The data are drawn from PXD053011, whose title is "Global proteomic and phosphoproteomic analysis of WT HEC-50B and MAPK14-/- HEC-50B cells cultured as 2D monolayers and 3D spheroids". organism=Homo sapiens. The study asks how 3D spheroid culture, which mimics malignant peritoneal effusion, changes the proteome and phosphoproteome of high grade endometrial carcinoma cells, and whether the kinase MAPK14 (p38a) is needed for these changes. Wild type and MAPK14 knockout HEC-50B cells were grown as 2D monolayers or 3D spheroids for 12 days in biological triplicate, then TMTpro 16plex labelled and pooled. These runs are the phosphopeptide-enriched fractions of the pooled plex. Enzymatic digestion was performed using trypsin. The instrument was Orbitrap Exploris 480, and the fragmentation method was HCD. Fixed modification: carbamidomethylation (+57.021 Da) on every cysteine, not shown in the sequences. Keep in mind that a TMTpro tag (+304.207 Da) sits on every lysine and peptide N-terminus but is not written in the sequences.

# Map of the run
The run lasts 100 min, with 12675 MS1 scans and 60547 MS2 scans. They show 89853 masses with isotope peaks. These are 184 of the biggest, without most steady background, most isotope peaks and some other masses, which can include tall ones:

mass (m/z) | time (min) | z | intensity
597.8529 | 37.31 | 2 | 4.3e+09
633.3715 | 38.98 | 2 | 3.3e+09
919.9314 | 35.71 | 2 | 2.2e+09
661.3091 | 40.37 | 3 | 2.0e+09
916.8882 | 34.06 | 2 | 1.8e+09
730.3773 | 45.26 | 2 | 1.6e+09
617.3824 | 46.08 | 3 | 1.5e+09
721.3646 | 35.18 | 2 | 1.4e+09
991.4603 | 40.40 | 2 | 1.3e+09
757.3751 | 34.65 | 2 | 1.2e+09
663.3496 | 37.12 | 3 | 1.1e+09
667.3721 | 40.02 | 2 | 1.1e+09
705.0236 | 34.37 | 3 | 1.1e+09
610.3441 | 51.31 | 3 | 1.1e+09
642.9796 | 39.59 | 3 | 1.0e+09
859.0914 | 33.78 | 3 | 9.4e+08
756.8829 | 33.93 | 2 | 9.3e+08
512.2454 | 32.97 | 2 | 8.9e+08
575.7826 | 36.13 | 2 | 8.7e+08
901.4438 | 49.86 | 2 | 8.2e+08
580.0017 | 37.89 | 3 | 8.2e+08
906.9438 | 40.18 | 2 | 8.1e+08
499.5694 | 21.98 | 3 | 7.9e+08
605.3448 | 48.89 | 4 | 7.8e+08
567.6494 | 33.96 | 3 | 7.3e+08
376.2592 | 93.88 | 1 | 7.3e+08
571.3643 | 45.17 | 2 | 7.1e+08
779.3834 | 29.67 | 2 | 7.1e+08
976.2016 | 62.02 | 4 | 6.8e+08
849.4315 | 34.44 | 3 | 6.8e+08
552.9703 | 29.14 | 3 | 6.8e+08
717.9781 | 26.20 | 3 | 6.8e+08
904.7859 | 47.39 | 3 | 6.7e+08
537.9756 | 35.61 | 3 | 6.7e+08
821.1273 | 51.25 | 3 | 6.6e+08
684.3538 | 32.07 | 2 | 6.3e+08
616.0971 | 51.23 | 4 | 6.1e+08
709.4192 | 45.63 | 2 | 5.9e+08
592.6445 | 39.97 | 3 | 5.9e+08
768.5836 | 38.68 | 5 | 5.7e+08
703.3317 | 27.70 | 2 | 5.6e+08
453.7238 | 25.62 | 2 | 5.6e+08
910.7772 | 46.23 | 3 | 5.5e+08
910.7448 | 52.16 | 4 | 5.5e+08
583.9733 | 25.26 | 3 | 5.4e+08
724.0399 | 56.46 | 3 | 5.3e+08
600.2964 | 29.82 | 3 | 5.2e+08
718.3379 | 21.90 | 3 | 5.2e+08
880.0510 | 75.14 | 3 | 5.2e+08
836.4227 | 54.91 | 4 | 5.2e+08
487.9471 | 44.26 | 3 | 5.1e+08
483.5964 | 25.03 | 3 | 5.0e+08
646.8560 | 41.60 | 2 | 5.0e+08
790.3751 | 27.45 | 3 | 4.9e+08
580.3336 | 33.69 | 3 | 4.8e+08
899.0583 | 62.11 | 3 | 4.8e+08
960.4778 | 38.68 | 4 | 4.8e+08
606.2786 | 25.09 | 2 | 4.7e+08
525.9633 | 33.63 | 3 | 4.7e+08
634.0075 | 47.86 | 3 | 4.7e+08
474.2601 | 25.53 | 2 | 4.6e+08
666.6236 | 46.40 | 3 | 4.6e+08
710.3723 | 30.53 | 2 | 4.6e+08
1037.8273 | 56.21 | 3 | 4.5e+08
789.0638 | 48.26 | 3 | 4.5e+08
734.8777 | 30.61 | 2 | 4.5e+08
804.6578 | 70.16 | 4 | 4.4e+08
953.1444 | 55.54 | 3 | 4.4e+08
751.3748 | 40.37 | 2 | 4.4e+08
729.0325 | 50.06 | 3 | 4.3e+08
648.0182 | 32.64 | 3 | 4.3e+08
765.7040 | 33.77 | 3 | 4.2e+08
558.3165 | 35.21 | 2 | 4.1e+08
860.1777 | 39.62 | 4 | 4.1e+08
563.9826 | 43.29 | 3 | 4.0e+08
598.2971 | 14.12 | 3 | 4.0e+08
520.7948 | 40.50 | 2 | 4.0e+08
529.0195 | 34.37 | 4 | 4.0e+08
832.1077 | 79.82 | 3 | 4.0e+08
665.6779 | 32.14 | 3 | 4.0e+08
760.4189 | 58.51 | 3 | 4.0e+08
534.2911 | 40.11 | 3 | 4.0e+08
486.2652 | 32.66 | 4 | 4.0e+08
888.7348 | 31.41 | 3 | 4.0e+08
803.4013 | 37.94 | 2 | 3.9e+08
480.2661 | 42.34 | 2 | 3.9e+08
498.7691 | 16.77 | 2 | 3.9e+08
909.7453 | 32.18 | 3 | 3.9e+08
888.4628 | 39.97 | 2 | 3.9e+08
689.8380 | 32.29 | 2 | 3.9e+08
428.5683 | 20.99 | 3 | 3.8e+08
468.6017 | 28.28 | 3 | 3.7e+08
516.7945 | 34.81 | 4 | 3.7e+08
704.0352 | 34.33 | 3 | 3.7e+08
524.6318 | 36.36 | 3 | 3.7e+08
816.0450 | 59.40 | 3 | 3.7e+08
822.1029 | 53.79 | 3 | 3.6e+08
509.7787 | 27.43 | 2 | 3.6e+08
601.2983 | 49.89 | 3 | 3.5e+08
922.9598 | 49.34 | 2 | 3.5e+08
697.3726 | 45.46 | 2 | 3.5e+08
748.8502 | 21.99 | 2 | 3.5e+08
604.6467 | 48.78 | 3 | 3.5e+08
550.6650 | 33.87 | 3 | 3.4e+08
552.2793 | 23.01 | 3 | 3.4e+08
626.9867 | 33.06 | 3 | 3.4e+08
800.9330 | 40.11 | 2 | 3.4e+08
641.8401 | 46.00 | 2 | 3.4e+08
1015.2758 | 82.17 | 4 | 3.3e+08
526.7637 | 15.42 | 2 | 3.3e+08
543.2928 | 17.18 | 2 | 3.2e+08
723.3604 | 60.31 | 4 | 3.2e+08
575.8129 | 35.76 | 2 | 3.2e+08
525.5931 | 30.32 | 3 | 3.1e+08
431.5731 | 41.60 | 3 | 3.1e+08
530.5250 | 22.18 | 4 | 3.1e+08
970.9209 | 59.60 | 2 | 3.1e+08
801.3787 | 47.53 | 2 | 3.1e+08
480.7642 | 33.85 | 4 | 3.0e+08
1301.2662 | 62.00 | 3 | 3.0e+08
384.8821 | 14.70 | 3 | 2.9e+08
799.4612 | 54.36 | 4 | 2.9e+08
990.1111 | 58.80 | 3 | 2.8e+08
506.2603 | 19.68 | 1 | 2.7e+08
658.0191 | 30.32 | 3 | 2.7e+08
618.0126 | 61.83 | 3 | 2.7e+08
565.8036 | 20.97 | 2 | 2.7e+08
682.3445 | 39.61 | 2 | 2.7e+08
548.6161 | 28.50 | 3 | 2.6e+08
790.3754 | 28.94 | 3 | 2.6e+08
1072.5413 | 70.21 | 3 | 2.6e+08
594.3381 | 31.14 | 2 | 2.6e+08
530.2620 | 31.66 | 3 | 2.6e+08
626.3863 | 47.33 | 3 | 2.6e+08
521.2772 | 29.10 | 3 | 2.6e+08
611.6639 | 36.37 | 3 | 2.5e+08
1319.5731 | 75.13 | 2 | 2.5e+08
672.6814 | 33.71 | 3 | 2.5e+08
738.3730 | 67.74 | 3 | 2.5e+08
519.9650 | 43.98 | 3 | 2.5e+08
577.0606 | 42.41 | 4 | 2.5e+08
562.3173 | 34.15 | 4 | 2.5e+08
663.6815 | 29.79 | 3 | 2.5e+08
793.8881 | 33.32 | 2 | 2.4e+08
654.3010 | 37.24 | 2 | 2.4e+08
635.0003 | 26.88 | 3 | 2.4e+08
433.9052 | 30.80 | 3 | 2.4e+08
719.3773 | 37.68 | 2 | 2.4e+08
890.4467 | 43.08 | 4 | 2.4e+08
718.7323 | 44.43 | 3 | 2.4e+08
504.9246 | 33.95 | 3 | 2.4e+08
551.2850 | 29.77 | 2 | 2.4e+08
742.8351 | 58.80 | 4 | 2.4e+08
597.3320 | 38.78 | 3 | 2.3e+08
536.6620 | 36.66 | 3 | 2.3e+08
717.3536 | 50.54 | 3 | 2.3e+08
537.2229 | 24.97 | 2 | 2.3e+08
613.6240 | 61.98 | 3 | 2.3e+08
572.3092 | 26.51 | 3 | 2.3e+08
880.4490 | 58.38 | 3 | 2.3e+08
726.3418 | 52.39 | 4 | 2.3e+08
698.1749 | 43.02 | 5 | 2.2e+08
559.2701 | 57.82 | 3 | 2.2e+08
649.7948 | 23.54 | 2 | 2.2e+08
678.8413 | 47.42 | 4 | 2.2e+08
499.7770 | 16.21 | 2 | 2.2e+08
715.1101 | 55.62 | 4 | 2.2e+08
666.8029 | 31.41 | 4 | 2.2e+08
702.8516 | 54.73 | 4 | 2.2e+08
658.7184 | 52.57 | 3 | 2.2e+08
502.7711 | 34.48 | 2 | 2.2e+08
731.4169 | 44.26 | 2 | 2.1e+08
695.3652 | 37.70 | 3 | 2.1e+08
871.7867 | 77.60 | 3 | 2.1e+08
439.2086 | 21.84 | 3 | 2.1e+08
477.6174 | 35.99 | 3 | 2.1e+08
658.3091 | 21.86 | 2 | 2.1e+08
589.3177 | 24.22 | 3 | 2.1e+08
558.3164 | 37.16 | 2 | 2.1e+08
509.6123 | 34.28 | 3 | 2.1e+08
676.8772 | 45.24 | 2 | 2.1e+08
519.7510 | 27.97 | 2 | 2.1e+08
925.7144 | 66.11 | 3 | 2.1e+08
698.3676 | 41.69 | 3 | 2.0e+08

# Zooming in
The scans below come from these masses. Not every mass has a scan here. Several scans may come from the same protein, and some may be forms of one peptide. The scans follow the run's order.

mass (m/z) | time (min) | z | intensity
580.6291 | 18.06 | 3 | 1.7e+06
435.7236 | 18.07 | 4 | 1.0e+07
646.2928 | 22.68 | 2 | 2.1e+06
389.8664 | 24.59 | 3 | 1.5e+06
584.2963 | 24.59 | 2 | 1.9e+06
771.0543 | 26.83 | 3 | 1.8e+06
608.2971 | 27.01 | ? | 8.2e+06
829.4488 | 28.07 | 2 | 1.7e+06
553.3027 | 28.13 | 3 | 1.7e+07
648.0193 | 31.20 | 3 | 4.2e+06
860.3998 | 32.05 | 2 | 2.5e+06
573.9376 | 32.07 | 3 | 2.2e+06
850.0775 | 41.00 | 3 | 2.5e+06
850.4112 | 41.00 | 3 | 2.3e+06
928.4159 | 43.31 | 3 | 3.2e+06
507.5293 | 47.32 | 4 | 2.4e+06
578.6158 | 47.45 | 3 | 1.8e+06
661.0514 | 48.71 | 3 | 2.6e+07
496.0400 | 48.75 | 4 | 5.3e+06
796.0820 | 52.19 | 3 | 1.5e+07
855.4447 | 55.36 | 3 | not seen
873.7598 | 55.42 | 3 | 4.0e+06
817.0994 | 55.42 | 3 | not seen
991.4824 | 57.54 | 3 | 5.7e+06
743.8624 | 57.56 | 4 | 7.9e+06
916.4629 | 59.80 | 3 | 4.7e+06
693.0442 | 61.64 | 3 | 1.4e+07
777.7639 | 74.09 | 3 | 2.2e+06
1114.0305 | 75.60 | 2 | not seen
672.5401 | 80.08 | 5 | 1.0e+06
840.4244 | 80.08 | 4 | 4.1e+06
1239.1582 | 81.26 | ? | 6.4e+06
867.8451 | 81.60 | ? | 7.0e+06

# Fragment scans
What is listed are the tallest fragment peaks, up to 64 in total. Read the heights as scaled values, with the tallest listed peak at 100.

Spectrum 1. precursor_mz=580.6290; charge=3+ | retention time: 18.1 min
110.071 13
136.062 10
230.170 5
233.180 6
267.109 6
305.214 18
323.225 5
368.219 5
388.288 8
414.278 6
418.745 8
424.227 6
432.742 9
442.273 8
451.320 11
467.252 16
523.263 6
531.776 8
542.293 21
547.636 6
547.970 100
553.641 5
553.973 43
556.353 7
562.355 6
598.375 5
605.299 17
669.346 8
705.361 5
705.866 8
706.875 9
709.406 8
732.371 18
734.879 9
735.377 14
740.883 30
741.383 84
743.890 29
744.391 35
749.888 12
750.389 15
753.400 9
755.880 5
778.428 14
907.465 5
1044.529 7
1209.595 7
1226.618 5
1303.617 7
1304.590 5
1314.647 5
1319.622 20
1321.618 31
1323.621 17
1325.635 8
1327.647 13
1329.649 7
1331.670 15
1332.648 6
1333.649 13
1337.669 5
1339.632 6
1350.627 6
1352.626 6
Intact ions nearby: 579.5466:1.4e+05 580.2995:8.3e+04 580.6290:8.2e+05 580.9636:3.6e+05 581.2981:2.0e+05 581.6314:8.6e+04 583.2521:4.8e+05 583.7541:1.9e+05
Annotated peaks: 451.320 -> y1; 709.406 -> y3; 442.273 -> b1; 598.375 -> b2; 368.219 -> b3^2; 432.742 -> b4^2; 562.355 -> y2-18; 778.428 -> y4-98; 907.465 -> y5-98; 1044.529 -> y6-98; 424.227 -> b4-17^2; 467.252 -> b5-98^2; 531.776 -> b6-98^2; 414.278 -> a1; 547.970 -> parent-98^3; 110.071 -> immonium H; 305.214 -> intact tag
Peptide matches:
#1 HRHES(+79.97)EEK	99%

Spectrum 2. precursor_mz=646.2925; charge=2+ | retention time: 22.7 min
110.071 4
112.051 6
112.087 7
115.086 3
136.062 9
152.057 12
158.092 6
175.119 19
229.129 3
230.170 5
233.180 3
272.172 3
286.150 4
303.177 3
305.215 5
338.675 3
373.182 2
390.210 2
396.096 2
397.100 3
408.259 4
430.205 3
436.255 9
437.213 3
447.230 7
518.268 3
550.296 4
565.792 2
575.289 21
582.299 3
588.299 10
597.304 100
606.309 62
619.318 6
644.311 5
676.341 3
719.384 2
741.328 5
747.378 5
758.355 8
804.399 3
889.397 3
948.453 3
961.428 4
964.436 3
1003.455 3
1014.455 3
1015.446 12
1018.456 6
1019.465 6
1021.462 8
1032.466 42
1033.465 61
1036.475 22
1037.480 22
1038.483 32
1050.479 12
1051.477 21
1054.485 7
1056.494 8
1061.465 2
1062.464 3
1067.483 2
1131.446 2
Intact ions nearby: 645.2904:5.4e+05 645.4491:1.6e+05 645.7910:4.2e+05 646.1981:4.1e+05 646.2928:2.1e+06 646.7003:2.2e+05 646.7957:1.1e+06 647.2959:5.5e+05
Annotated peaks: 175.119 -> y1; 303.177 -> y3; 390.210 -> y4; 447.230 -> y5; 518.268 -> y6; 575.289 -> y7; 436.255 -> b1; 550.296 -> b2; 158.092 -> y1-17; 229.129 -> y2-17; 286.150 -> y3-17; 373.182 -> y4-17; 430.205 -> y5-17; 644.311 -> y8-98; 758.355 -> y9-98; 619.318 -> b3-98; 676.341 -> b4-98; 747.378 -> b5-98; 804.399 -> b6-98; 948.453 -> b8-98; 408.259 -> a1; 597.304 -> parent-98^2; 112.087 -> immonium R-17; 305.215 -> intact tag
Peptide matches:
#1 MNS(+79.97)GAGSGAR	99%

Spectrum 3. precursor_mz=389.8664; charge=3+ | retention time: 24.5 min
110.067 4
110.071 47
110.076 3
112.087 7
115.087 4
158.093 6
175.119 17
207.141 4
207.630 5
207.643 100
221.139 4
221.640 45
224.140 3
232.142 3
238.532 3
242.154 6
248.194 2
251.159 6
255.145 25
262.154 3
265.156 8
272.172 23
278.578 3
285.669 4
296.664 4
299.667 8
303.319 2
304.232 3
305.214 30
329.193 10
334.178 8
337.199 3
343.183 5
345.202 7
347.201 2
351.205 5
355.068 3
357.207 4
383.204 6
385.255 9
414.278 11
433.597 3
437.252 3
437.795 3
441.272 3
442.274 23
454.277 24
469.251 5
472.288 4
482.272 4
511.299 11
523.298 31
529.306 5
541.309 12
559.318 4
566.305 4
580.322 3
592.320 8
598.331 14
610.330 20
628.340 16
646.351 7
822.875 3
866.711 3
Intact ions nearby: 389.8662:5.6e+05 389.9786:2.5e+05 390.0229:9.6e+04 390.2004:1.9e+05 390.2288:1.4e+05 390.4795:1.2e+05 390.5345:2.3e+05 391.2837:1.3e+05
Annotated peaks: 175.119 -> y1; 272.172 -> y2; 385.255 -> y3; 472.288 -> y4; 442.274 -> b1; 221.640 -> b1^2; 529.306 -> b2; 265.156 -> b2^2; 158.093 -> y1-17; 255.145 -> y2-17; 454.277 -> y4-18; 541.309 -> y5-98; 628.340 -> y6-98; 511.299 -> b2-18; 598.331 -> b3-98; 299.667 -> b3-98^2; 343.183 -> b4-98^2; 414.278 -> a1; 357.207 -> parent-98^3; 110.071 -> immonium H; 112.087 -> immonium R-17; 305.214 -> intact tag
Peptide matches:
#1 HSS(+79.97)SLPR	90%
#2 HSSS(+79.97)LPR	5%
The site of the modification is ambiguous.

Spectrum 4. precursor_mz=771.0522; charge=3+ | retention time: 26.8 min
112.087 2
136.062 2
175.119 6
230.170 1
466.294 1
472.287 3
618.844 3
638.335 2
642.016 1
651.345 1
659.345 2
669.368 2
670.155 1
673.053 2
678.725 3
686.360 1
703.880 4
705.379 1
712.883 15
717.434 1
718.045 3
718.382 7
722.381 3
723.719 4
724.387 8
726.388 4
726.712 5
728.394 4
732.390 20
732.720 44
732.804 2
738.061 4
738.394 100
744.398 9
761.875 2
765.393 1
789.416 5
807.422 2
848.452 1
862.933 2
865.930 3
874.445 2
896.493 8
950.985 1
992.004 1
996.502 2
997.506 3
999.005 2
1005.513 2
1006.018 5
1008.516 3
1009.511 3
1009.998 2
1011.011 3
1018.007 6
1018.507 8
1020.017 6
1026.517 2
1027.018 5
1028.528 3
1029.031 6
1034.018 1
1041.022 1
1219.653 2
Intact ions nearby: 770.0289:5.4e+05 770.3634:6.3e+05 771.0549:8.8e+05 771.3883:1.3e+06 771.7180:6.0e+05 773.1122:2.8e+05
Annotated peaks: 175.119 -> y1; 472.287 -> y4; 896.493 -> y8; 618.844 -> y11^2; 669.368 -> y12^2; 712.883 -> y13^2; 848.452 -> y15^2; 1219.653 -> y11-17; 703.880 -> y13-18^2; 789.416 -> b5-98; 659.345 -> b10-98^2; 807.422 -> b13-98^2; 738.394 -> parent-98^3; 112.087 -> immonium R-17
Peptide matches:
#1 S(+79.97)GSRDSTPSRPAQQPLSR	60%
#2 SGS(+79.97)RDSTPSRPAQQPLSR	35%
The site of the modification is ambiguous.

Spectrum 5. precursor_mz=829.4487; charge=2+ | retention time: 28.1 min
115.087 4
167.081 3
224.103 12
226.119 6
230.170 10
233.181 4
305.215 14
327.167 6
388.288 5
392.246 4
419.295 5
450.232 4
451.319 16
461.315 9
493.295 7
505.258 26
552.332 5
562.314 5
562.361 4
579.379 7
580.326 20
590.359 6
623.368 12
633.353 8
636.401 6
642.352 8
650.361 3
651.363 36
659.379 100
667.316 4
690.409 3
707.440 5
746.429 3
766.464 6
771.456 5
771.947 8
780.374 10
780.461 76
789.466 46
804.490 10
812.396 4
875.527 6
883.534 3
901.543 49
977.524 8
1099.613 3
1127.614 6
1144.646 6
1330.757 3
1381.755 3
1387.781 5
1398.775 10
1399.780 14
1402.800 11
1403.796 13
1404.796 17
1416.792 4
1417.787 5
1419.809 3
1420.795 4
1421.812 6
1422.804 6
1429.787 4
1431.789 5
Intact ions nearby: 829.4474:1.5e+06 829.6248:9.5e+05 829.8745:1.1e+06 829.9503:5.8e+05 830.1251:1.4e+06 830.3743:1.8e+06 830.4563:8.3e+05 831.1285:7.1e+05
Annotated peaks: 451.319 -> y1; 579.379 -> y2; 636.401 -> y3; 707.440 -> y4; 804.490 -> y5; 901.543 -> y6; 461.315 -> b1; 590.359 -> b2; 690.409 -> y4-17; 1099.613 -> y8-98; 659.379 -> b3-98; 562.361 -> a2; 780.461 -> parent-98^2; 226.119 -> internal PAG; 305.215 -> intact tag
Peptide matches:
#1 RES(+79.97)PPAGQK	99%

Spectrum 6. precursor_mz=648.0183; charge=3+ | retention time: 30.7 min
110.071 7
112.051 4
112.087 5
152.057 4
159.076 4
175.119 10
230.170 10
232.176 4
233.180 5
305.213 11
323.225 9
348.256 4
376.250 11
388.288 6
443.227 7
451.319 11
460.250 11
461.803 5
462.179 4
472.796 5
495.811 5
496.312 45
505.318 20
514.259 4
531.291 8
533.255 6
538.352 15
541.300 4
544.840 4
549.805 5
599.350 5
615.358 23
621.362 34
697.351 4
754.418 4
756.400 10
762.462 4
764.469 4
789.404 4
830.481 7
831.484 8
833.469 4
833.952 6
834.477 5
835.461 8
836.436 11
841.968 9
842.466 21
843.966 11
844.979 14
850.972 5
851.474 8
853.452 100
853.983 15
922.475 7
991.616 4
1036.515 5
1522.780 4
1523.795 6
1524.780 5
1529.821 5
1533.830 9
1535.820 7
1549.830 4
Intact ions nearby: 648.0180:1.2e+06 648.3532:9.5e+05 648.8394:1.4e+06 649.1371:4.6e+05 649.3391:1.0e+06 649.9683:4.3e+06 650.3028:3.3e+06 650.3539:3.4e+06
Annotated peaks: 175.119 -> y1; 460.250 -> y4; 531.291 -> y5; 756.400 -> y7; 853.452 -> y8; 376.250 -> b1; 461.803 -> b3^2; 833.952 -> b10^2; 443.227 -> y4-17; 514.259 -> y5-17; 836.436 -> y8-17; 922.475 -> y9-98; 1036.515 -> y10-98; 991.616 -> b4-98; 496.312 -> b4-98^2; 544.840 -> b5-98^2; 348.256 -> a1; 615.358 -> parent-98^3; 112.087 -> immonium R-17; 305.213 -> intact tag
Peptide matches:
#1 AKNS(+79.97)PPQAPSTR	99%

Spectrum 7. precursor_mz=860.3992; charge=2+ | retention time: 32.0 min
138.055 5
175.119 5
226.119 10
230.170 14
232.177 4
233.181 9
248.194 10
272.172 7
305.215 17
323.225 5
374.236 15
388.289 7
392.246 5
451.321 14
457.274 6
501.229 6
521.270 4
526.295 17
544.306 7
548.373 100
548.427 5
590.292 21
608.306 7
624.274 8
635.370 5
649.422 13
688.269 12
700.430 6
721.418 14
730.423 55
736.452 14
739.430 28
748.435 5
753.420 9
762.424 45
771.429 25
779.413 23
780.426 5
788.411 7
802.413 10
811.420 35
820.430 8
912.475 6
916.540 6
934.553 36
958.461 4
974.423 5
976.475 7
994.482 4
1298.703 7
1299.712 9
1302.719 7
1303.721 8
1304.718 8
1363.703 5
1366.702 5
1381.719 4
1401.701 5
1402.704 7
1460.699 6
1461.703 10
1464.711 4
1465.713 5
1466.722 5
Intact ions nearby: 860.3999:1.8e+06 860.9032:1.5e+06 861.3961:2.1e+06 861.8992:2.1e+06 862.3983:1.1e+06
Annotated peaks: 451.321 -> y1; 548.373 -> y2; 649.422 -> y3; 736.452 -> y4; 934.553 -> y6; 916.540 -> y6-18; 521.270 -> b2-98; 688.269 -> b3-98; 305.215 -> intact tag
Peptide matches:
#1 S(+79.97)M(+15.99)S(+79.97)PTSTPK	95%

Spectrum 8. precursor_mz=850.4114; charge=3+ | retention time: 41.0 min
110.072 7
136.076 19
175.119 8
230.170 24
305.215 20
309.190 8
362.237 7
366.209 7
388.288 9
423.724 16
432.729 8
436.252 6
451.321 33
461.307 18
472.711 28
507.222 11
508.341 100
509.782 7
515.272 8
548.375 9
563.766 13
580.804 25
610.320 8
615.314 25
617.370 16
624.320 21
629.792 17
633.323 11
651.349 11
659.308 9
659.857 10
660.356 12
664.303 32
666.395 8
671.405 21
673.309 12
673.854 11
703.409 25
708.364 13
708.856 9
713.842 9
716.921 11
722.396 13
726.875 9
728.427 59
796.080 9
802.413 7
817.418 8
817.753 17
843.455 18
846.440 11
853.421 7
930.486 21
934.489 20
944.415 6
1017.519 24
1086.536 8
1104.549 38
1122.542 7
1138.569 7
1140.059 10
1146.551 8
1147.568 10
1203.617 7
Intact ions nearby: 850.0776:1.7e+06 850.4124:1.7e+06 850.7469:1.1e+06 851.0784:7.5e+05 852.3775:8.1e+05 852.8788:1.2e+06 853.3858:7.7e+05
Annotated peaks: 451.321 -> y1; 508.341 -> y2; 671.405 -> y3; 728.427 -> y4; 843.455 -> y5; 930.486 -> y6; 1017.519 -> y7; 1104.549 -> y8; 1203.617 -> y9; 944.415 -> b5; 472.711 -> b5^2; 629.792 -> b8^2; 673.309 -> b9^2; 1086.536 -> y8-18; 617.370 -> b3-98; 309.190 -> b3-98^2; 366.209 -> b4-98^2; 846.440 -> b5-98; 423.724 -> b5-98^2; 507.222 -> b6-18^2; 563.766 -> b7-18^2; 580.804 -> b8-98^2; 624.320 -> b9-98^2; 664.303 -> b9-18^2; 673.854 -> b10-98^2; 713.842 -> b10-18^2; 817.418 -> parent-98^3; 136.076 -> immonium Y; 305.215 -> intact tag; 817.753 -> parent-98^3 13C
Peptide matches:
#1 RSS(+79.97)NDSLNSVSSSDGYGK selected as M+1	65%
#2 RS(+79.97)SNDSLNSVSSSDGYGK selected as M+1	30%
The site of the modification is ambiguous.

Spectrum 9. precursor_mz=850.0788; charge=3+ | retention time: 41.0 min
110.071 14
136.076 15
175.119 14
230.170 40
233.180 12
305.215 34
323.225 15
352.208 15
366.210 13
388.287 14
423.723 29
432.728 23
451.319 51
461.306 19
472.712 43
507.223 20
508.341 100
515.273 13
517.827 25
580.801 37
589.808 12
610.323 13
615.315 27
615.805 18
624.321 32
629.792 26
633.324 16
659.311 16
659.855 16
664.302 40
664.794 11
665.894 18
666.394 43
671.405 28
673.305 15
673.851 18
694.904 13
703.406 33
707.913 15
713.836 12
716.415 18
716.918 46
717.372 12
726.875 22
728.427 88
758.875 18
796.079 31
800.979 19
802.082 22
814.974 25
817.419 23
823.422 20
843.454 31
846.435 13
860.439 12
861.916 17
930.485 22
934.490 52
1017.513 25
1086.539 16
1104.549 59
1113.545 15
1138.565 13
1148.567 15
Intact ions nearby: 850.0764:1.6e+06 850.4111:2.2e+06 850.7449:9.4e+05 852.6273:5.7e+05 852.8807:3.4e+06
Annotated peaks: 451.319 -> y1; 508.341 -> y2; 671.405 -> y3; 728.427 -> y4; 843.454 -> y5; 930.485 -> y6; 1017.513 -> y7; 1104.549 -> y8; 472.712 -> b5^2; 629.792 -> b8^2; 673.305 -> b9^2; 1086.539 -> y8-18; 366.210 -> b4-98^2; 846.435 -> b5-98; 423.723 -> b5-98^2; 507.223 -> b6-18^2; 580.801 -> b8-98^2; 624.321 -> b9-98^2; 664.302 -> b9-18^2; 664.794 -> b9-17^2; 673.851 -> b10-98^2; 713.836 -> b10-18^2; 717.372 -> b11-98^2; 861.916 -> b14-98^2; 817.419 -> parent-98^3; 136.076 -> immonium Y; 305.215 -> intact tag
Peptide matches:
#1 RSS(+79.97)NDSLNSVSSSDGYGK	55%
#2 RS(+79.97)SNDSLNSVSSSDGYGK	40%
The site of the modification is ambiguous.

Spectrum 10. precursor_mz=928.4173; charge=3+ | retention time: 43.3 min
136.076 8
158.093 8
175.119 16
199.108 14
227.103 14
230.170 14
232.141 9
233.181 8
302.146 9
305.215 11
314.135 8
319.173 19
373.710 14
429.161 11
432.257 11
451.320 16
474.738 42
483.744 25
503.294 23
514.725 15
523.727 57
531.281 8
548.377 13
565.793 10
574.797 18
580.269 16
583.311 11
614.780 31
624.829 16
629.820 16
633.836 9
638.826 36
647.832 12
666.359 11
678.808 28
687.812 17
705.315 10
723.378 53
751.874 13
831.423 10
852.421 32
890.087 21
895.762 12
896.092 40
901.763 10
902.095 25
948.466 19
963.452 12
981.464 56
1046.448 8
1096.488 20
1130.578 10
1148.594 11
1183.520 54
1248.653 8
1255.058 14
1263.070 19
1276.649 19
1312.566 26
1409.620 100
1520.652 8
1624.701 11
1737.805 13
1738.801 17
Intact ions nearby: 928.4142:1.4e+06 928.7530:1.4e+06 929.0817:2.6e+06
Annotated peaks: 175.119 -> y1; 232.141 -> y2; 319.173 -> y3; 432.257 -> y4; 503.294 -> y5; 666.359 -> y6; 723.378 -> y7; 852.421 -> y8; 981.464 -> y9; 1096.488 -> y10; 1183.520 -> y11; 1312.566 -> y12; 1409.620 -> y13; 705.315 -> y13^2; 1624.701 -> y15; 1737.805 -> y16; 1046.448 -> b6; 523.727 -> b6^2; 580.269 -> b7^2; 687.812 -> b9^2; 158.093 -> y1-17; 302.146 -> y3-17; 963.452 -> y9-18; 1520.652 -> y14-17; 373.710 -> b4-98^2; 948.466 -> b6-98; 474.738 -> b6-98^2; 514.725 -> b6-18^2; 531.281 -> b7-98^2; 1148.594 -> b8-98; 574.797 -> b8-98^2; 614.780 -> b8-18^2; 1276.649 -> b9-98; 638.826 -> b9-98^2; 678.808 -> b9-18^2; 751.874 -> b11-98^2; 895.762 -> parent-98^3; 199.108 -> internal PE-28; 227.103 -> internal PE; 314.135 -> internal PES; 429.161 -> internal PESD; 136.076 -> immonium Y; 305.215 -> intact tag; 1738.801 -> y16 13C
Peptide matches:
#1 S(+79.97)RSESDLSQPESDEEGYALSGR	70%
#2 SRS(+79.97)ESDLSQPESDEEGYALSGR	25%
The site of the modification is ambiguous.

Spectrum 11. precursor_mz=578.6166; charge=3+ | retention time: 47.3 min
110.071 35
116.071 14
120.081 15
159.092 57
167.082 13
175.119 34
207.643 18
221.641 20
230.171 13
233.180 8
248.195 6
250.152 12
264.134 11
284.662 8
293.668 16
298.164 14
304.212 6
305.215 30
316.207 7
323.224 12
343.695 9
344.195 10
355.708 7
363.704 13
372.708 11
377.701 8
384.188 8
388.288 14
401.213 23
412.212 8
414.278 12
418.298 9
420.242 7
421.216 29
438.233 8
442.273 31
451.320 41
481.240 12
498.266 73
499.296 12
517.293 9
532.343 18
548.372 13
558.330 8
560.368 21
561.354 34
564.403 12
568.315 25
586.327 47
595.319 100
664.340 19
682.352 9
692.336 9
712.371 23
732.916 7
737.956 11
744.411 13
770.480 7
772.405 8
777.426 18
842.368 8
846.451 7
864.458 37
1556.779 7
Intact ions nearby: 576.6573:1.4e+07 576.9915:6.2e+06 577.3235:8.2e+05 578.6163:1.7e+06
Annotated peaks: 175.119 -> y1; 401.213 -> y3; 498.266 -> y4; 595.319 -> y5; 298.164 -> y5^2; 442.273 -> b1; 221.641 -> b1^2; 499.296 -> b2; 250.152 -> b2^2; 586.327 -> b3; 293.668 -> b3^2; 772.405 -> b4; 384.188 -> y3-17; 481.240 -> y4-17; 664.340 -> y6-98; 777.426 -> y7-98; 864.458 -> y8-98; 568.315 -> b3-18; 284.662 -> b3-18^2; 377.701 -> b4-18^2; 421.216 -> b5-18^2; 414.278 -> a1; 558.330 -> a3; 744.411 -> a4; 110.071 -> immonium H; 159.092 -> immonium W; 305.215 -> intact tag
Peptide matches:
#1 HGSWSLS(+79.97)PPPER	70%
#2 HGSWS(+79.97)LSPPPER	30%
The site of the modification is ambiguous.

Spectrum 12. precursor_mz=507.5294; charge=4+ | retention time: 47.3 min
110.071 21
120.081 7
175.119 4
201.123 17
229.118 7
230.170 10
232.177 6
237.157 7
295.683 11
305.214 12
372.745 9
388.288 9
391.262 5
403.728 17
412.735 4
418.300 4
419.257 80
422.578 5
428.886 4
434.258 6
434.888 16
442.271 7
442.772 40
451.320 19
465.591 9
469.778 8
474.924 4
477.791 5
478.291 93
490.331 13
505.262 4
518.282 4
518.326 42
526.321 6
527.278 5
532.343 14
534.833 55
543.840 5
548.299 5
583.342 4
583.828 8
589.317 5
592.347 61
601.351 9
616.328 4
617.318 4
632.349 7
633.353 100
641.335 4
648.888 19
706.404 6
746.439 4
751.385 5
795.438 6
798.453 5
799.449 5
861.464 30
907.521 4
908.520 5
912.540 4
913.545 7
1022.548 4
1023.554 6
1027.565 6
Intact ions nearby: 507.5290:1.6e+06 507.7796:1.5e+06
Annotated peaks: 451.320 -> y1; 372.745 -> y3^2; 527.278 -> y6^2; 583.828 -> y7^2; 641.335 -> y8^2; 465.591 -> y9^3; 419.257 -> b1; 518.326 -> b2; 633.353 -> b3; 746.439 -> b4; 861.464 -> b5; 442.772 -> y5-98^2; 478.291 -> y6-98^2; 534.833 -> y7-98^2; 592.347 -> y8-98^2; 648.888 -> y9-98^2; 706.404 -> y10-98^2; 616.328 -> b3-17; 1027.565 -> b7-18; 391.262 -> a1; 490.331 -> a2; 201.123 -> internal DL-28; 229.118 -> internal DL; 110.071 -> immonium H; 305.214 -> intact tag
Peptide matches:
#1 NVDLDLAAS(+79.97)HRK	99%

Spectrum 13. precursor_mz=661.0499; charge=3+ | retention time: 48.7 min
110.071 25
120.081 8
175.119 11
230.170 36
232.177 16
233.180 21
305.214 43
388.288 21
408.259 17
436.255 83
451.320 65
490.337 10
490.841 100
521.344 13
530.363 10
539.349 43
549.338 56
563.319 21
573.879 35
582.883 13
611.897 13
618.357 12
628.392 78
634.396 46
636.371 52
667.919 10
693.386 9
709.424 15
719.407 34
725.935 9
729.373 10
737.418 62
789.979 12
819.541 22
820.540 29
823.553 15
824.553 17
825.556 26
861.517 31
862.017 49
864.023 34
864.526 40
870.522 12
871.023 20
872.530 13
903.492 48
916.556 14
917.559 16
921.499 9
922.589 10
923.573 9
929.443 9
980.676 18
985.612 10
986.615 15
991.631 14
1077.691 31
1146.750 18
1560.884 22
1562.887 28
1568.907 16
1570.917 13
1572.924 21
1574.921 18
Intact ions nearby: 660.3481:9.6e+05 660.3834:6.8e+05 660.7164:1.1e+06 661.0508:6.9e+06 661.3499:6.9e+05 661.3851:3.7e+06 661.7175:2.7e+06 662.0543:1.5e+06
Annotated peaks: 451.320 -> y1; 980.676 -> y3; 490.841 -> y3^2; 436.255 -> b1; 549.338 -> b2; 636.371 -> b3; 737.418 -> b4; 1146.750 -> y5-98; 573.879 -> y5-98^2; 667.919 -> y7-98^2; 618.357 -> b3-18; 719.407 -> b4-18; 903.492 -> b6-98; 408.259 -> a1; 521.344 -> a2; 709.424 -> a4; 628.392 -> parent-98^3; 530.363 -> internal PK; 305.214 -> intact tag
Peptide matches:
#1 MISTPS(+79.97)PKK	99%

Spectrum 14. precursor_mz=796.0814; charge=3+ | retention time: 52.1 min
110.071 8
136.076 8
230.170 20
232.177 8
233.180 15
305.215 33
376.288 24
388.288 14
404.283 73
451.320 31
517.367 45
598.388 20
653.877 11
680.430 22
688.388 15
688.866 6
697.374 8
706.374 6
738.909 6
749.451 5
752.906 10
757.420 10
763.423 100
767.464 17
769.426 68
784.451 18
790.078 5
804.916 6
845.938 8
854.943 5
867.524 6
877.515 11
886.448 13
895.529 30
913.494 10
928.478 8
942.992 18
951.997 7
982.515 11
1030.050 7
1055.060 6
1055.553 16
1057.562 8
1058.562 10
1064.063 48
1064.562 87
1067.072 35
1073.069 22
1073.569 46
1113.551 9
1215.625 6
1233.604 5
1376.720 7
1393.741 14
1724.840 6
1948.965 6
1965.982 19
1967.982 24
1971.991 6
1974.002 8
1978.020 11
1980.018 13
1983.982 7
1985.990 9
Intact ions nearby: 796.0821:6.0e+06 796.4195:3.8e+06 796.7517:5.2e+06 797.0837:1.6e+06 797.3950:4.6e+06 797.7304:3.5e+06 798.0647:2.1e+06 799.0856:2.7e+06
Annotated peaks: 451.320 -> y1; 598.388 -> y2; 784.451 -> y4; 913.494 -> y5; 404.283 -> b1; 517.367 -> b2; 680.430 -> b3; 767.464 -> b4; 895.529 -> b5; 653.877 -> b9^2; 982.515 -> y6-98; 1393.741 -> y10-98; 697.374 -> y10-98^2; 804.916 -> y12-98^2; 886.448 -> y13-98^2; 942.992 -> y14-98^2; 749.451 -> b4-18; 877.515 -> b5-18; 688.388 -> b10-98^2; 752.906 -> b11-98^2; 845.938 -> b13-98^2; 376.288 -> a1; 867.524 -> a5; 763.423 -> parent-98^3; 790.078 -> parent-18^3; 136.076 -> immonium Y; 305.215 -> intact tag
Peptide matches:
#1 VIYSQPSARS(+79.97)EGEFK	98%

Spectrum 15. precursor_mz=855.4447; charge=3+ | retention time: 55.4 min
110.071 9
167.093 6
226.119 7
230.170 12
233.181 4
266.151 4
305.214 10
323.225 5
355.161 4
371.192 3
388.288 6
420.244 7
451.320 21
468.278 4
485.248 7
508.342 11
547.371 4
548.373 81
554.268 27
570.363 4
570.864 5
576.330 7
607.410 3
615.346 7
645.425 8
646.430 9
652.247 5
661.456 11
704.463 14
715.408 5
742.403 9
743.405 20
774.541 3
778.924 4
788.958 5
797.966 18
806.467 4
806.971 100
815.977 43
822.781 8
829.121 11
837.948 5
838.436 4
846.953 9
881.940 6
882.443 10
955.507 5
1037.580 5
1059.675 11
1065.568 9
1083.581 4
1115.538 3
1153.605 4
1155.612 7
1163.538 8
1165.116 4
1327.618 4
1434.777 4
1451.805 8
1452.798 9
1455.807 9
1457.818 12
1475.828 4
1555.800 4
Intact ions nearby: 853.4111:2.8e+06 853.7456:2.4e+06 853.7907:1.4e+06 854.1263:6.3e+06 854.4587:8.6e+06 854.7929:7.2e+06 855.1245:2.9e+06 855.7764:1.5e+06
Annotated peaks: 451.320 -> y1; 508.342 -> y2; 607.410 -> y3; 704.463 -> y4; 420.244 -> b1; 955.507 -> b6; 1115.538 -> b7; 1327.618 -> b9; 570.363 -> y8-98^2; 838.436 -> b5-18; 881.940 -> b13-98^2; 822.781 -> parent-98^3; 305.214 -> intact tag; 570.864 -> y8-98^2 13C; 882.443 -> b13-98^2 13C
Peptide matches:
#1 DTSFTVCPDVPRT(+79.97)PVGK	90%

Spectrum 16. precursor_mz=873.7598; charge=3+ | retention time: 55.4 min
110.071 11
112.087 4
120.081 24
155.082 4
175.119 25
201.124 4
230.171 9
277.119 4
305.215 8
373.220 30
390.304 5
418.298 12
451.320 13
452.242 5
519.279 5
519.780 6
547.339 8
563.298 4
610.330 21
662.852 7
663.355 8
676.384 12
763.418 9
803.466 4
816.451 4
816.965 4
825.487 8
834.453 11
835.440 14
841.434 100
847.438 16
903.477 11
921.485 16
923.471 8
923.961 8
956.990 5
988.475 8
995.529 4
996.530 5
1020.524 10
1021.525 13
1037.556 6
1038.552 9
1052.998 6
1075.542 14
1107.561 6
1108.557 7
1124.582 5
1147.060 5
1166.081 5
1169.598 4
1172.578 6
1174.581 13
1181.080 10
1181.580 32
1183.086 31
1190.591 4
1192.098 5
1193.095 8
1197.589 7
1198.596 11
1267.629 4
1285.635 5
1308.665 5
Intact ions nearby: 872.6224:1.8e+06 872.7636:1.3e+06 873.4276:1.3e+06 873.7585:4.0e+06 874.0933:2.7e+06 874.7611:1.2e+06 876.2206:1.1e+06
Annotated peaks: 175.119 -> y1; 373.220 -> y3; 418.298 -> b1; 547.339 -> b2; 676.384 -> b3; 763.418 -> b4; 834.453 -> b5; 921.485 -> b6; 1197.589 -> b8; 610.330 -> y6-98; 1037.556 -> y10-98; 519.279 -> y10-98^2; 1124.582 -> y11-98; 662.852 -> y13-98^2; 903.477 -> b6-18; 390.304 -> a1; 1169.598 -> a8; 112.087 -> immonium R-17; 120.081 -> immonium F; 305.215 -> intact tag; 519.780 -> y10-98^2 13C; 663.355 -> y13-98^2 13C
Peptide matches:
#1 LEESASFESLSPSSRPAS(+79.97)PTR	95%

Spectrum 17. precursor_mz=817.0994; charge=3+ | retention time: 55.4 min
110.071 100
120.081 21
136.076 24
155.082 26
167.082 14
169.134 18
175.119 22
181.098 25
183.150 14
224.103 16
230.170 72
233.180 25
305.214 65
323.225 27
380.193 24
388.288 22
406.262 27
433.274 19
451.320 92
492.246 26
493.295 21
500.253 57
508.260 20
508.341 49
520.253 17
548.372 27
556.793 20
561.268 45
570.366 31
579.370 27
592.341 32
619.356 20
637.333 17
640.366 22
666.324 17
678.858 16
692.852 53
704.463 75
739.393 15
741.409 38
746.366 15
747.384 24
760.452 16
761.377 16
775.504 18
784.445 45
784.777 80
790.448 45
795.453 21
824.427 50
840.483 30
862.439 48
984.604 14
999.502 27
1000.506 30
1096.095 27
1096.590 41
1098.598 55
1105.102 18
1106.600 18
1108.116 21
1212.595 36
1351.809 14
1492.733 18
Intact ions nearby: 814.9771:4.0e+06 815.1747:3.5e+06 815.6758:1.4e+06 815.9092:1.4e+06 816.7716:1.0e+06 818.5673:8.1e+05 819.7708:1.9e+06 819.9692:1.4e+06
Compared with scan 15, the neutral mass is about 115.04 Da lighter. Shared peaks include that scan's y1, y2 and y4. Moved by the same mass: that scan's b6 to 840.483 (b5 here), b7 to 1000.506 (b6 here), b9 to 1212.595 (b8 here).
Annotated peaks: 451.320 -> y1; 508.341 -> y2; 704.463 -> y4; 619.356 -> y8^2; 406.262 -> b1; 493.295 -> b2; 640.366 -> b3; 741.409 -> b4; 840.483 -> b5; 1000.506 -> b6; 1212.595 -> b8; 570.366 -> y8-98^2; 1351.809 -> y10-98; 824.427 -> b12-98^2; 784.445 -> parent-98^3; 120.081 -> immonium F; 305.214 -> intact tag; 784.777 -> parent-98^3 13C
Peptide matches:
#1 TSFTVCPDVPRT(+79.97)PVGK	99%

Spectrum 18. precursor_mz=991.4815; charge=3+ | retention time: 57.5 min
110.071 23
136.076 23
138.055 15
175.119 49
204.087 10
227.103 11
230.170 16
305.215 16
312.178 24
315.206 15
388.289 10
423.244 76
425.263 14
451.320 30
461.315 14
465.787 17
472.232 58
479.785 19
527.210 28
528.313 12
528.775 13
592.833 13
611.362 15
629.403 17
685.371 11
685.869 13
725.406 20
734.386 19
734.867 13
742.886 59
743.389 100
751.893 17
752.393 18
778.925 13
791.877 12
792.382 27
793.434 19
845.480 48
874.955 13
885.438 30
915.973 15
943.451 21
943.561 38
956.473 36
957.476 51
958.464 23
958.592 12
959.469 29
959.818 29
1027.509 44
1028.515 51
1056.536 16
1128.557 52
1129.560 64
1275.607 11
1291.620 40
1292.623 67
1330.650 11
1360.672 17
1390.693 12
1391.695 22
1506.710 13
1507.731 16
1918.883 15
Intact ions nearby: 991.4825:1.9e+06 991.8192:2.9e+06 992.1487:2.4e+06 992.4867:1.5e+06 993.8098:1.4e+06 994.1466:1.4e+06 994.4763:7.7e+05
Annotated peaks: 175.119 -> y1; 312.178 -> y2; 425.263 -> y3; 611.362 -> y5; 725.406 -> y6; 885.438 -> y7; 956.473 -> y8; 1027.509 -> y9; 1128.557 -> y10; 1291.620 -> y11; 1390.693 -> y12; 461.315 -> b1; 943.451 -> b5; 472.232 -> b5^2; 1056.536 -> b6; 528.775 -> b6^2; 791.877 -> b11^2; 629.403 -> b3-98; 315.206 -> b3-98^2; 845.480 -> b5-98; 423.244 -> b5-98^2; 479.785 -> b6-98^2; 528.313 -> b7-98^2; 592.833 -> b8-98^2; 685.371 -> b10-98^2; 742.886 -> b11-98^2; 227.103 -> internal PE; 527.210 -> internal PEGQD; 110.071 -> immonium H; 136.076 -> immonium Y; 305.215 -> intact tag; 685.869 -> b10-98^2 13C; 743.389 -> b11-98^2 13C; 1028.515 -> y9 13C; 1129.560 -> y10 13C
Peptide matches:
#1 RVS(+79.97)TDLPEGQDVYTAACNSVIHR	98%

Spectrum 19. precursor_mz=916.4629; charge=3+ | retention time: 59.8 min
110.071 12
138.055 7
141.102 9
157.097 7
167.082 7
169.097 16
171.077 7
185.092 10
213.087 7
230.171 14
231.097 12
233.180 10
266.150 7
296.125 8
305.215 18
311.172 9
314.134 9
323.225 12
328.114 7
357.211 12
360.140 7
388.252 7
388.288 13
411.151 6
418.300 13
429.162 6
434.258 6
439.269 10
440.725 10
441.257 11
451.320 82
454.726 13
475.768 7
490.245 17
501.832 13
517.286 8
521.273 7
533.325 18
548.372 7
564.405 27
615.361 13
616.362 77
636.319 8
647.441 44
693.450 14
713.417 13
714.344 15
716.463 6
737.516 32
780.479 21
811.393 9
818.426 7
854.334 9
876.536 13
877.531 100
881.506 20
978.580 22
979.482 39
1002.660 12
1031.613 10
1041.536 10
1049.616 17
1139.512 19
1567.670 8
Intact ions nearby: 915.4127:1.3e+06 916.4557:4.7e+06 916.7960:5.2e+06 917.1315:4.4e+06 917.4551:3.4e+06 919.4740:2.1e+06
Annotated peaks: 451.320 -> y1; 564.405 -> y2; 693.450 -> y3; 780.479 -> y4; 877.531 -> y5; 439.269 -> y5^2; 978.580 -> y6; 1049.616 -> y7; 418.300 -> b1; 533.325 -> b2; 714.344 -> b3; 811.393 -> b4; 979.482 -> b6; 1139.512 -> b7; 1031.613 -> y7-18; 616.362 -> b3-98; 713.417 -> b4-98; 881.506 -> b6-98; 1041.536 -> b7-98; 1567.670 -> b11-18; 141.102 -> internal PA-28; 157.097 -> internal PS-28; 167.082 -> internal PS-18; 169.097 -> internal PA; 185.092 -> internal PS; 213.087 -> internal TE-18; 231.097 -> internal TE; 266.150 -> internal PPA; 296.125 -> internal PSE-18; 314.134 -> internal PSE; 360.140 -> internal TEE; 305.215 -> intact tag
Peptide matches:
#1 IDT(+79.97)PPACTEESIATPSEIK	99%

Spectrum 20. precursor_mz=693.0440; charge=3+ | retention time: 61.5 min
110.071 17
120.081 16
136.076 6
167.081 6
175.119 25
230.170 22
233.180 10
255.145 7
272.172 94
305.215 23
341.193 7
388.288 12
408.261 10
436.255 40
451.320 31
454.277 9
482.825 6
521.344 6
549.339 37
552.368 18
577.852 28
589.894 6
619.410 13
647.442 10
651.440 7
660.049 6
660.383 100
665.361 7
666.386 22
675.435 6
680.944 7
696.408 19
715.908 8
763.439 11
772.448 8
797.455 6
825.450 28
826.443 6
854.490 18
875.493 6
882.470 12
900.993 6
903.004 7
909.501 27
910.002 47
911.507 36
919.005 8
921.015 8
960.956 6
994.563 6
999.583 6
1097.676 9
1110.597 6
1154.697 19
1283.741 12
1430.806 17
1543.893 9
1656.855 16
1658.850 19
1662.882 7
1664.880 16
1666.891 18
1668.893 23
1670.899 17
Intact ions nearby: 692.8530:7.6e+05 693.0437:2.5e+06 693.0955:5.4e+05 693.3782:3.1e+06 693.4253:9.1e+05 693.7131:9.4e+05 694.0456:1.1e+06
Annotated peaks: 175.119 -> y1; 272.172 -> y2; 436.255 -> b1; 549.339 -> b2; 696.408 -> b3; 825.450 -> b4; 882.470 -> b5; 763.439 -> b8^2; 255.145 -> y2-17; 341.193 -> y3-98; 454.277 -> y4-98; 1097.676 -> y7-98; 1154.697 -> y8-98; 577.852 -> y8-98^2; 1283.741 -> y9-98; 1430.806 -> y10-98; 715.908 -> y10-98^2; 1543.893 -> y11-98; 772.448 -> y11-98^2; 854.490 -> b10-98^2; 408.261 -> a1; 521.344 -> a2; 797.455 -> a4; 660.383 -> parent-98^3; 120.081 -> immonium F; 305.215 -> intact tag
Peptide matches:
#1 MIFEGPNKLS(+79.97)PR	99%

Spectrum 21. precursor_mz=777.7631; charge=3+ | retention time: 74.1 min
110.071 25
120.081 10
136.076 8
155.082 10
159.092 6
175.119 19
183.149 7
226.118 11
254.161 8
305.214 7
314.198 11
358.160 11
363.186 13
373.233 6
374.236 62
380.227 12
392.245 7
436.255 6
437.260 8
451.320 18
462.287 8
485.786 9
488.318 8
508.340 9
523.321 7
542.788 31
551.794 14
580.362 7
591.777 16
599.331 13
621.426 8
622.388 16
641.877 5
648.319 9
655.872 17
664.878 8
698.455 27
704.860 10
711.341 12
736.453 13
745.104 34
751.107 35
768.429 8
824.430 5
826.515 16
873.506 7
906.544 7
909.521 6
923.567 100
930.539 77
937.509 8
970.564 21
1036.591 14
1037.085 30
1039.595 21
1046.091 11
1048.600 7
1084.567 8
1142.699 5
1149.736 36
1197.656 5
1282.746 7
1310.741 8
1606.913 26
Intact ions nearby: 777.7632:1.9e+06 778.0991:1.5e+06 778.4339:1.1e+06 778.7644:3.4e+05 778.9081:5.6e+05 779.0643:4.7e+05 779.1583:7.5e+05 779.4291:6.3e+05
Annotated peaks: 175.119 -> y1; 488.318 -> y4; 698.455 -> y6; 826.515 -> y8; 923.567 -> y9; 462.287 -> y9^2; 1149.736 -> y11; 1606.913 -> y16; 930.539 -> y18^2; 363.186 -> b3^2; 591.777 -> b8^2; 648.319 -> b9^2; 704.860 -> b10^2; 906.544 -> y9-17; 314.198 -> b3-98^2; 1084.567 -> b8-98; 542.788 -> b8-98^2; 1197.656 -> b9-98; 599.331 -> b9-98^2; 1310.741 -> b10-98; 655.872 -> b10-98^2; 768.429 -> b13-98^2; 745.104 -> parent-98^3; 155.082 -> internal PG; 226.118 -> internal PGA; 254.161 -> internal PR; 436.255 -> internal PGAPI; 305.214 -> intact tag
Peptide matches:
#1 S(+79.97)PRPTGSDLLPGAPILSLR	99%

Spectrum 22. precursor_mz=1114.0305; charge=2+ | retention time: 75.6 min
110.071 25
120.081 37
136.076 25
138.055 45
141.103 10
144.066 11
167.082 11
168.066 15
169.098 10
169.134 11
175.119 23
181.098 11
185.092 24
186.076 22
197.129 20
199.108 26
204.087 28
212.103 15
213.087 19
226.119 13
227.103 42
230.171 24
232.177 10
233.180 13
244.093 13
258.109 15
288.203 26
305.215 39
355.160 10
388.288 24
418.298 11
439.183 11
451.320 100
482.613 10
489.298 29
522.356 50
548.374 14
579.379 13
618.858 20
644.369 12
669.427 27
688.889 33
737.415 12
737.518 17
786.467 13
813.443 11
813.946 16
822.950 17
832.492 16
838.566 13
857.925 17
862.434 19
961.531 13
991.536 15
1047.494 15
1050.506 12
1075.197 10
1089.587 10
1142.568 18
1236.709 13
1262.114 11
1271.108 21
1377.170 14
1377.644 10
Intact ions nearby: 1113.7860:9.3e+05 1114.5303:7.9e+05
Annotated peaks: no assignments
Peptide matches: unidentified

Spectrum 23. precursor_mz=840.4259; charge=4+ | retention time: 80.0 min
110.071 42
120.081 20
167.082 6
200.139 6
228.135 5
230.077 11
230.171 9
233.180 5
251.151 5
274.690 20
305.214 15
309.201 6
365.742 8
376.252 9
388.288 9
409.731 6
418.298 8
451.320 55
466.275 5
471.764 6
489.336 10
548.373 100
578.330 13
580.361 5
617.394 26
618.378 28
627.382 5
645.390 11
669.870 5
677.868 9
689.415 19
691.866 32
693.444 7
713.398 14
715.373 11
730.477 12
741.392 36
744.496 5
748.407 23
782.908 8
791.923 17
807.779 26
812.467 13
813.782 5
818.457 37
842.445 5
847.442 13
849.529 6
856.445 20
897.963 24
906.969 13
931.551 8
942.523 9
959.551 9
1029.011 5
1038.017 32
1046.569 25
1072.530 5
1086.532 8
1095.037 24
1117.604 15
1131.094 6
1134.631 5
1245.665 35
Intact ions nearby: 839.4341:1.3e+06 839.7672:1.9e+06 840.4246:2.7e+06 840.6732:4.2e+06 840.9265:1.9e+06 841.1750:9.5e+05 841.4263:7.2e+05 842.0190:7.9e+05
Annotated peaks: 451.320 -> y1; 548.373 -> y2; 274.690 -> y2^2; 715.373 -> y3; 376.252 -> b1; 489.336 -> b2; 618.378 -> b3; 689.415 -> b4; 818.457 -> b5; 931.551 -> b6; 1046.569 -> b7; 1117.604 -> b8; 1245.665 -> b9; 691.866 -> b10^2; 748.407 -> b11^2; 791.923 -> b12^2; 856.445 -> b13^2; 906.969 -> b14^2; 1038.017 -> b16^2; 1095.037 -> b17^2; 617.394 -> y3-98; 309.201 -> y3-98^2; 730.477 -> y4-98; 365.742 -> y4-98^2; 959.551 -> y6-98; 847.442 -> b13-18^2; 897.963 -> b14-18^2; 1029.011 -> b16-18^2; 1086.532 -> b17-17^2; 200.139 -> internal NI-28; 228.135 -> internal NI; 230.077 -> internal DN; 251.151 -> internal HL; 110.071 -> immonium H; 120.081 -> immonium F; 305.214 -> intact tag
Peptide matches:
#1 ALEAELDAQHLSETFDNIDNLS(+79.97)PK	99%

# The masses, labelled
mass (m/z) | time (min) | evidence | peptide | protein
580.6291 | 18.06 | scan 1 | HRHES(+79.97)EEK | HERC1
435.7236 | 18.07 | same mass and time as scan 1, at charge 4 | HRHES(+79.97)EEK | HERC1
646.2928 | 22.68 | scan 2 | MNS(+79.97)GAGSGAR | HERC1
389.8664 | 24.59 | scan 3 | HSS(+79.97)SLPR (site uncertain) | APC
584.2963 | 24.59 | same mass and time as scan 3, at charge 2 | HSS(+79.97)SLPR (site uncertain) | APC
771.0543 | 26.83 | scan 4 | S(+79.97)GSRDSTPSRPAQQPLSR (site uncertain) | APC
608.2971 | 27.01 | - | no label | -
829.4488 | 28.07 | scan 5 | RES(+79.97)PPAGQK | RAP1GAP
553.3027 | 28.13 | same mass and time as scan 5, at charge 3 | RES(+79.97)PPAGQK | RAP1GAP
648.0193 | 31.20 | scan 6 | AKNS(+79.97)PPQAPSTR | STK11IP
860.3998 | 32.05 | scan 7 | S(+79.97)M(+15.99)S(+79.97)PTSTPK | PCF11
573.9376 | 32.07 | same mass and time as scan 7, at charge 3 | S(+79.97)M(+15.99)S(+79.97)PTSTPK | PCF11
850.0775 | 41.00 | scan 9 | RSS(+79.97)NDSLNSVSSSDGYGK (site uncertain) | APC
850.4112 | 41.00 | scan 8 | RSS(+79.97)NDSLNSVSSSDGYGK selected as M+1 (site uncertain) | APC
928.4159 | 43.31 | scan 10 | S(+79.97)RSESDLSQPESDEEGYALSGR (site uncertain) | HERC1
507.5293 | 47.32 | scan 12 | NVDLDLAAS(+79.97)HRK | HERC1
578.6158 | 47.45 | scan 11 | HGSWSLS(+79.97)PPPER (site uncertain) | STK11IP
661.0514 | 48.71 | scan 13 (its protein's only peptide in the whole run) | MISTPS(+79.97)PKK | NCBP3 (rests on one peptide)
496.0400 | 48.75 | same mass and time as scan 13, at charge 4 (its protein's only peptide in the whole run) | MISTPS(+79.97)PKK | NCBP3 (rests on one peptide)
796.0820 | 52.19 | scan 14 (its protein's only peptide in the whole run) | VIYSQPSARS(+79.97)EGEFK | F11R (rests on one peptide)
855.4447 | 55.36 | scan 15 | DTSFTVCPDVPRT(+79.97)PVGK | CDC25C
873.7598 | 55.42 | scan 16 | LEESASFESLSPSSRPAS(+79.97)PTR | APC
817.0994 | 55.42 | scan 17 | TSFTVCPDVPRT(+79.97)PVGK | CDC25C
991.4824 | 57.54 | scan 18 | RVS(+79.97)TDLPEGQDVYTAACNSVIHR | HERC1
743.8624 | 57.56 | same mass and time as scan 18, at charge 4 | RVS(+79.97)TDLPEGQDVYTAACNSVIHR | HERC1
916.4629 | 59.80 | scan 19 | IDT(+79.97)PPACTEESIATPSEIK | PCF11
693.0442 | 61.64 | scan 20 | MIFEGPNKLS(+79.97)PR | PCF11
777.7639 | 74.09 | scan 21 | S(+79.97)PRPTGSDLLPGAPILSLR | STK11IP
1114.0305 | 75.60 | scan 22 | no label | -
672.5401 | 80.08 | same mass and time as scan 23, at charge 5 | ALEAELDAQHLSETFDNIDNLS(+79.97)PK | APC
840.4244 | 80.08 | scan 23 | ALEAELDAQHLSETFDNIDNLS(+79.97)PK | APC
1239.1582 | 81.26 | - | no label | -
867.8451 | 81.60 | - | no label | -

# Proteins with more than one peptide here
- Scans 1, 2, 10, 12 and 18: 5 peptides of Probable E3 ubiquitin-protein ligase HERC1 (HERC1, Q15751). These scans cover residues 1404-1413, 1426-1448, 1510-1531, 1533-1544 and 2418-2425 of its 4861 residues.
- Scans 3, 4, 8, 9, 16 and 23: 5 peptides of Adenomatous polyposis coli protein (APC, P25054). These scans cover residues 759-782, 958-975, 2302-2319, 2456-2476 and 2554-2560 of its 2843 residues.
- Scans 6, 11 and 21: 3 peptides of Serine/threonine-protein kinase 11-interacting protein (STK11IP, Q8N1F8). These scans cover residues 599-617, 758-769 and 771-782 of its 1088 residues.
- Scans 7, 19 and 20: 3 peptides of Pre-mRNA cleavage complex 2 protein Pcf11 (PCF11, O94913). These scans cover residues 509-517, 768-779 and 1528-1546 of its 1555 residues.
- Scans 15 and 17: 2 peptides of M-phase inducer phosphatase 3 (CDC25C, P30307). These scans cover residues 36-52 of its 473 residues.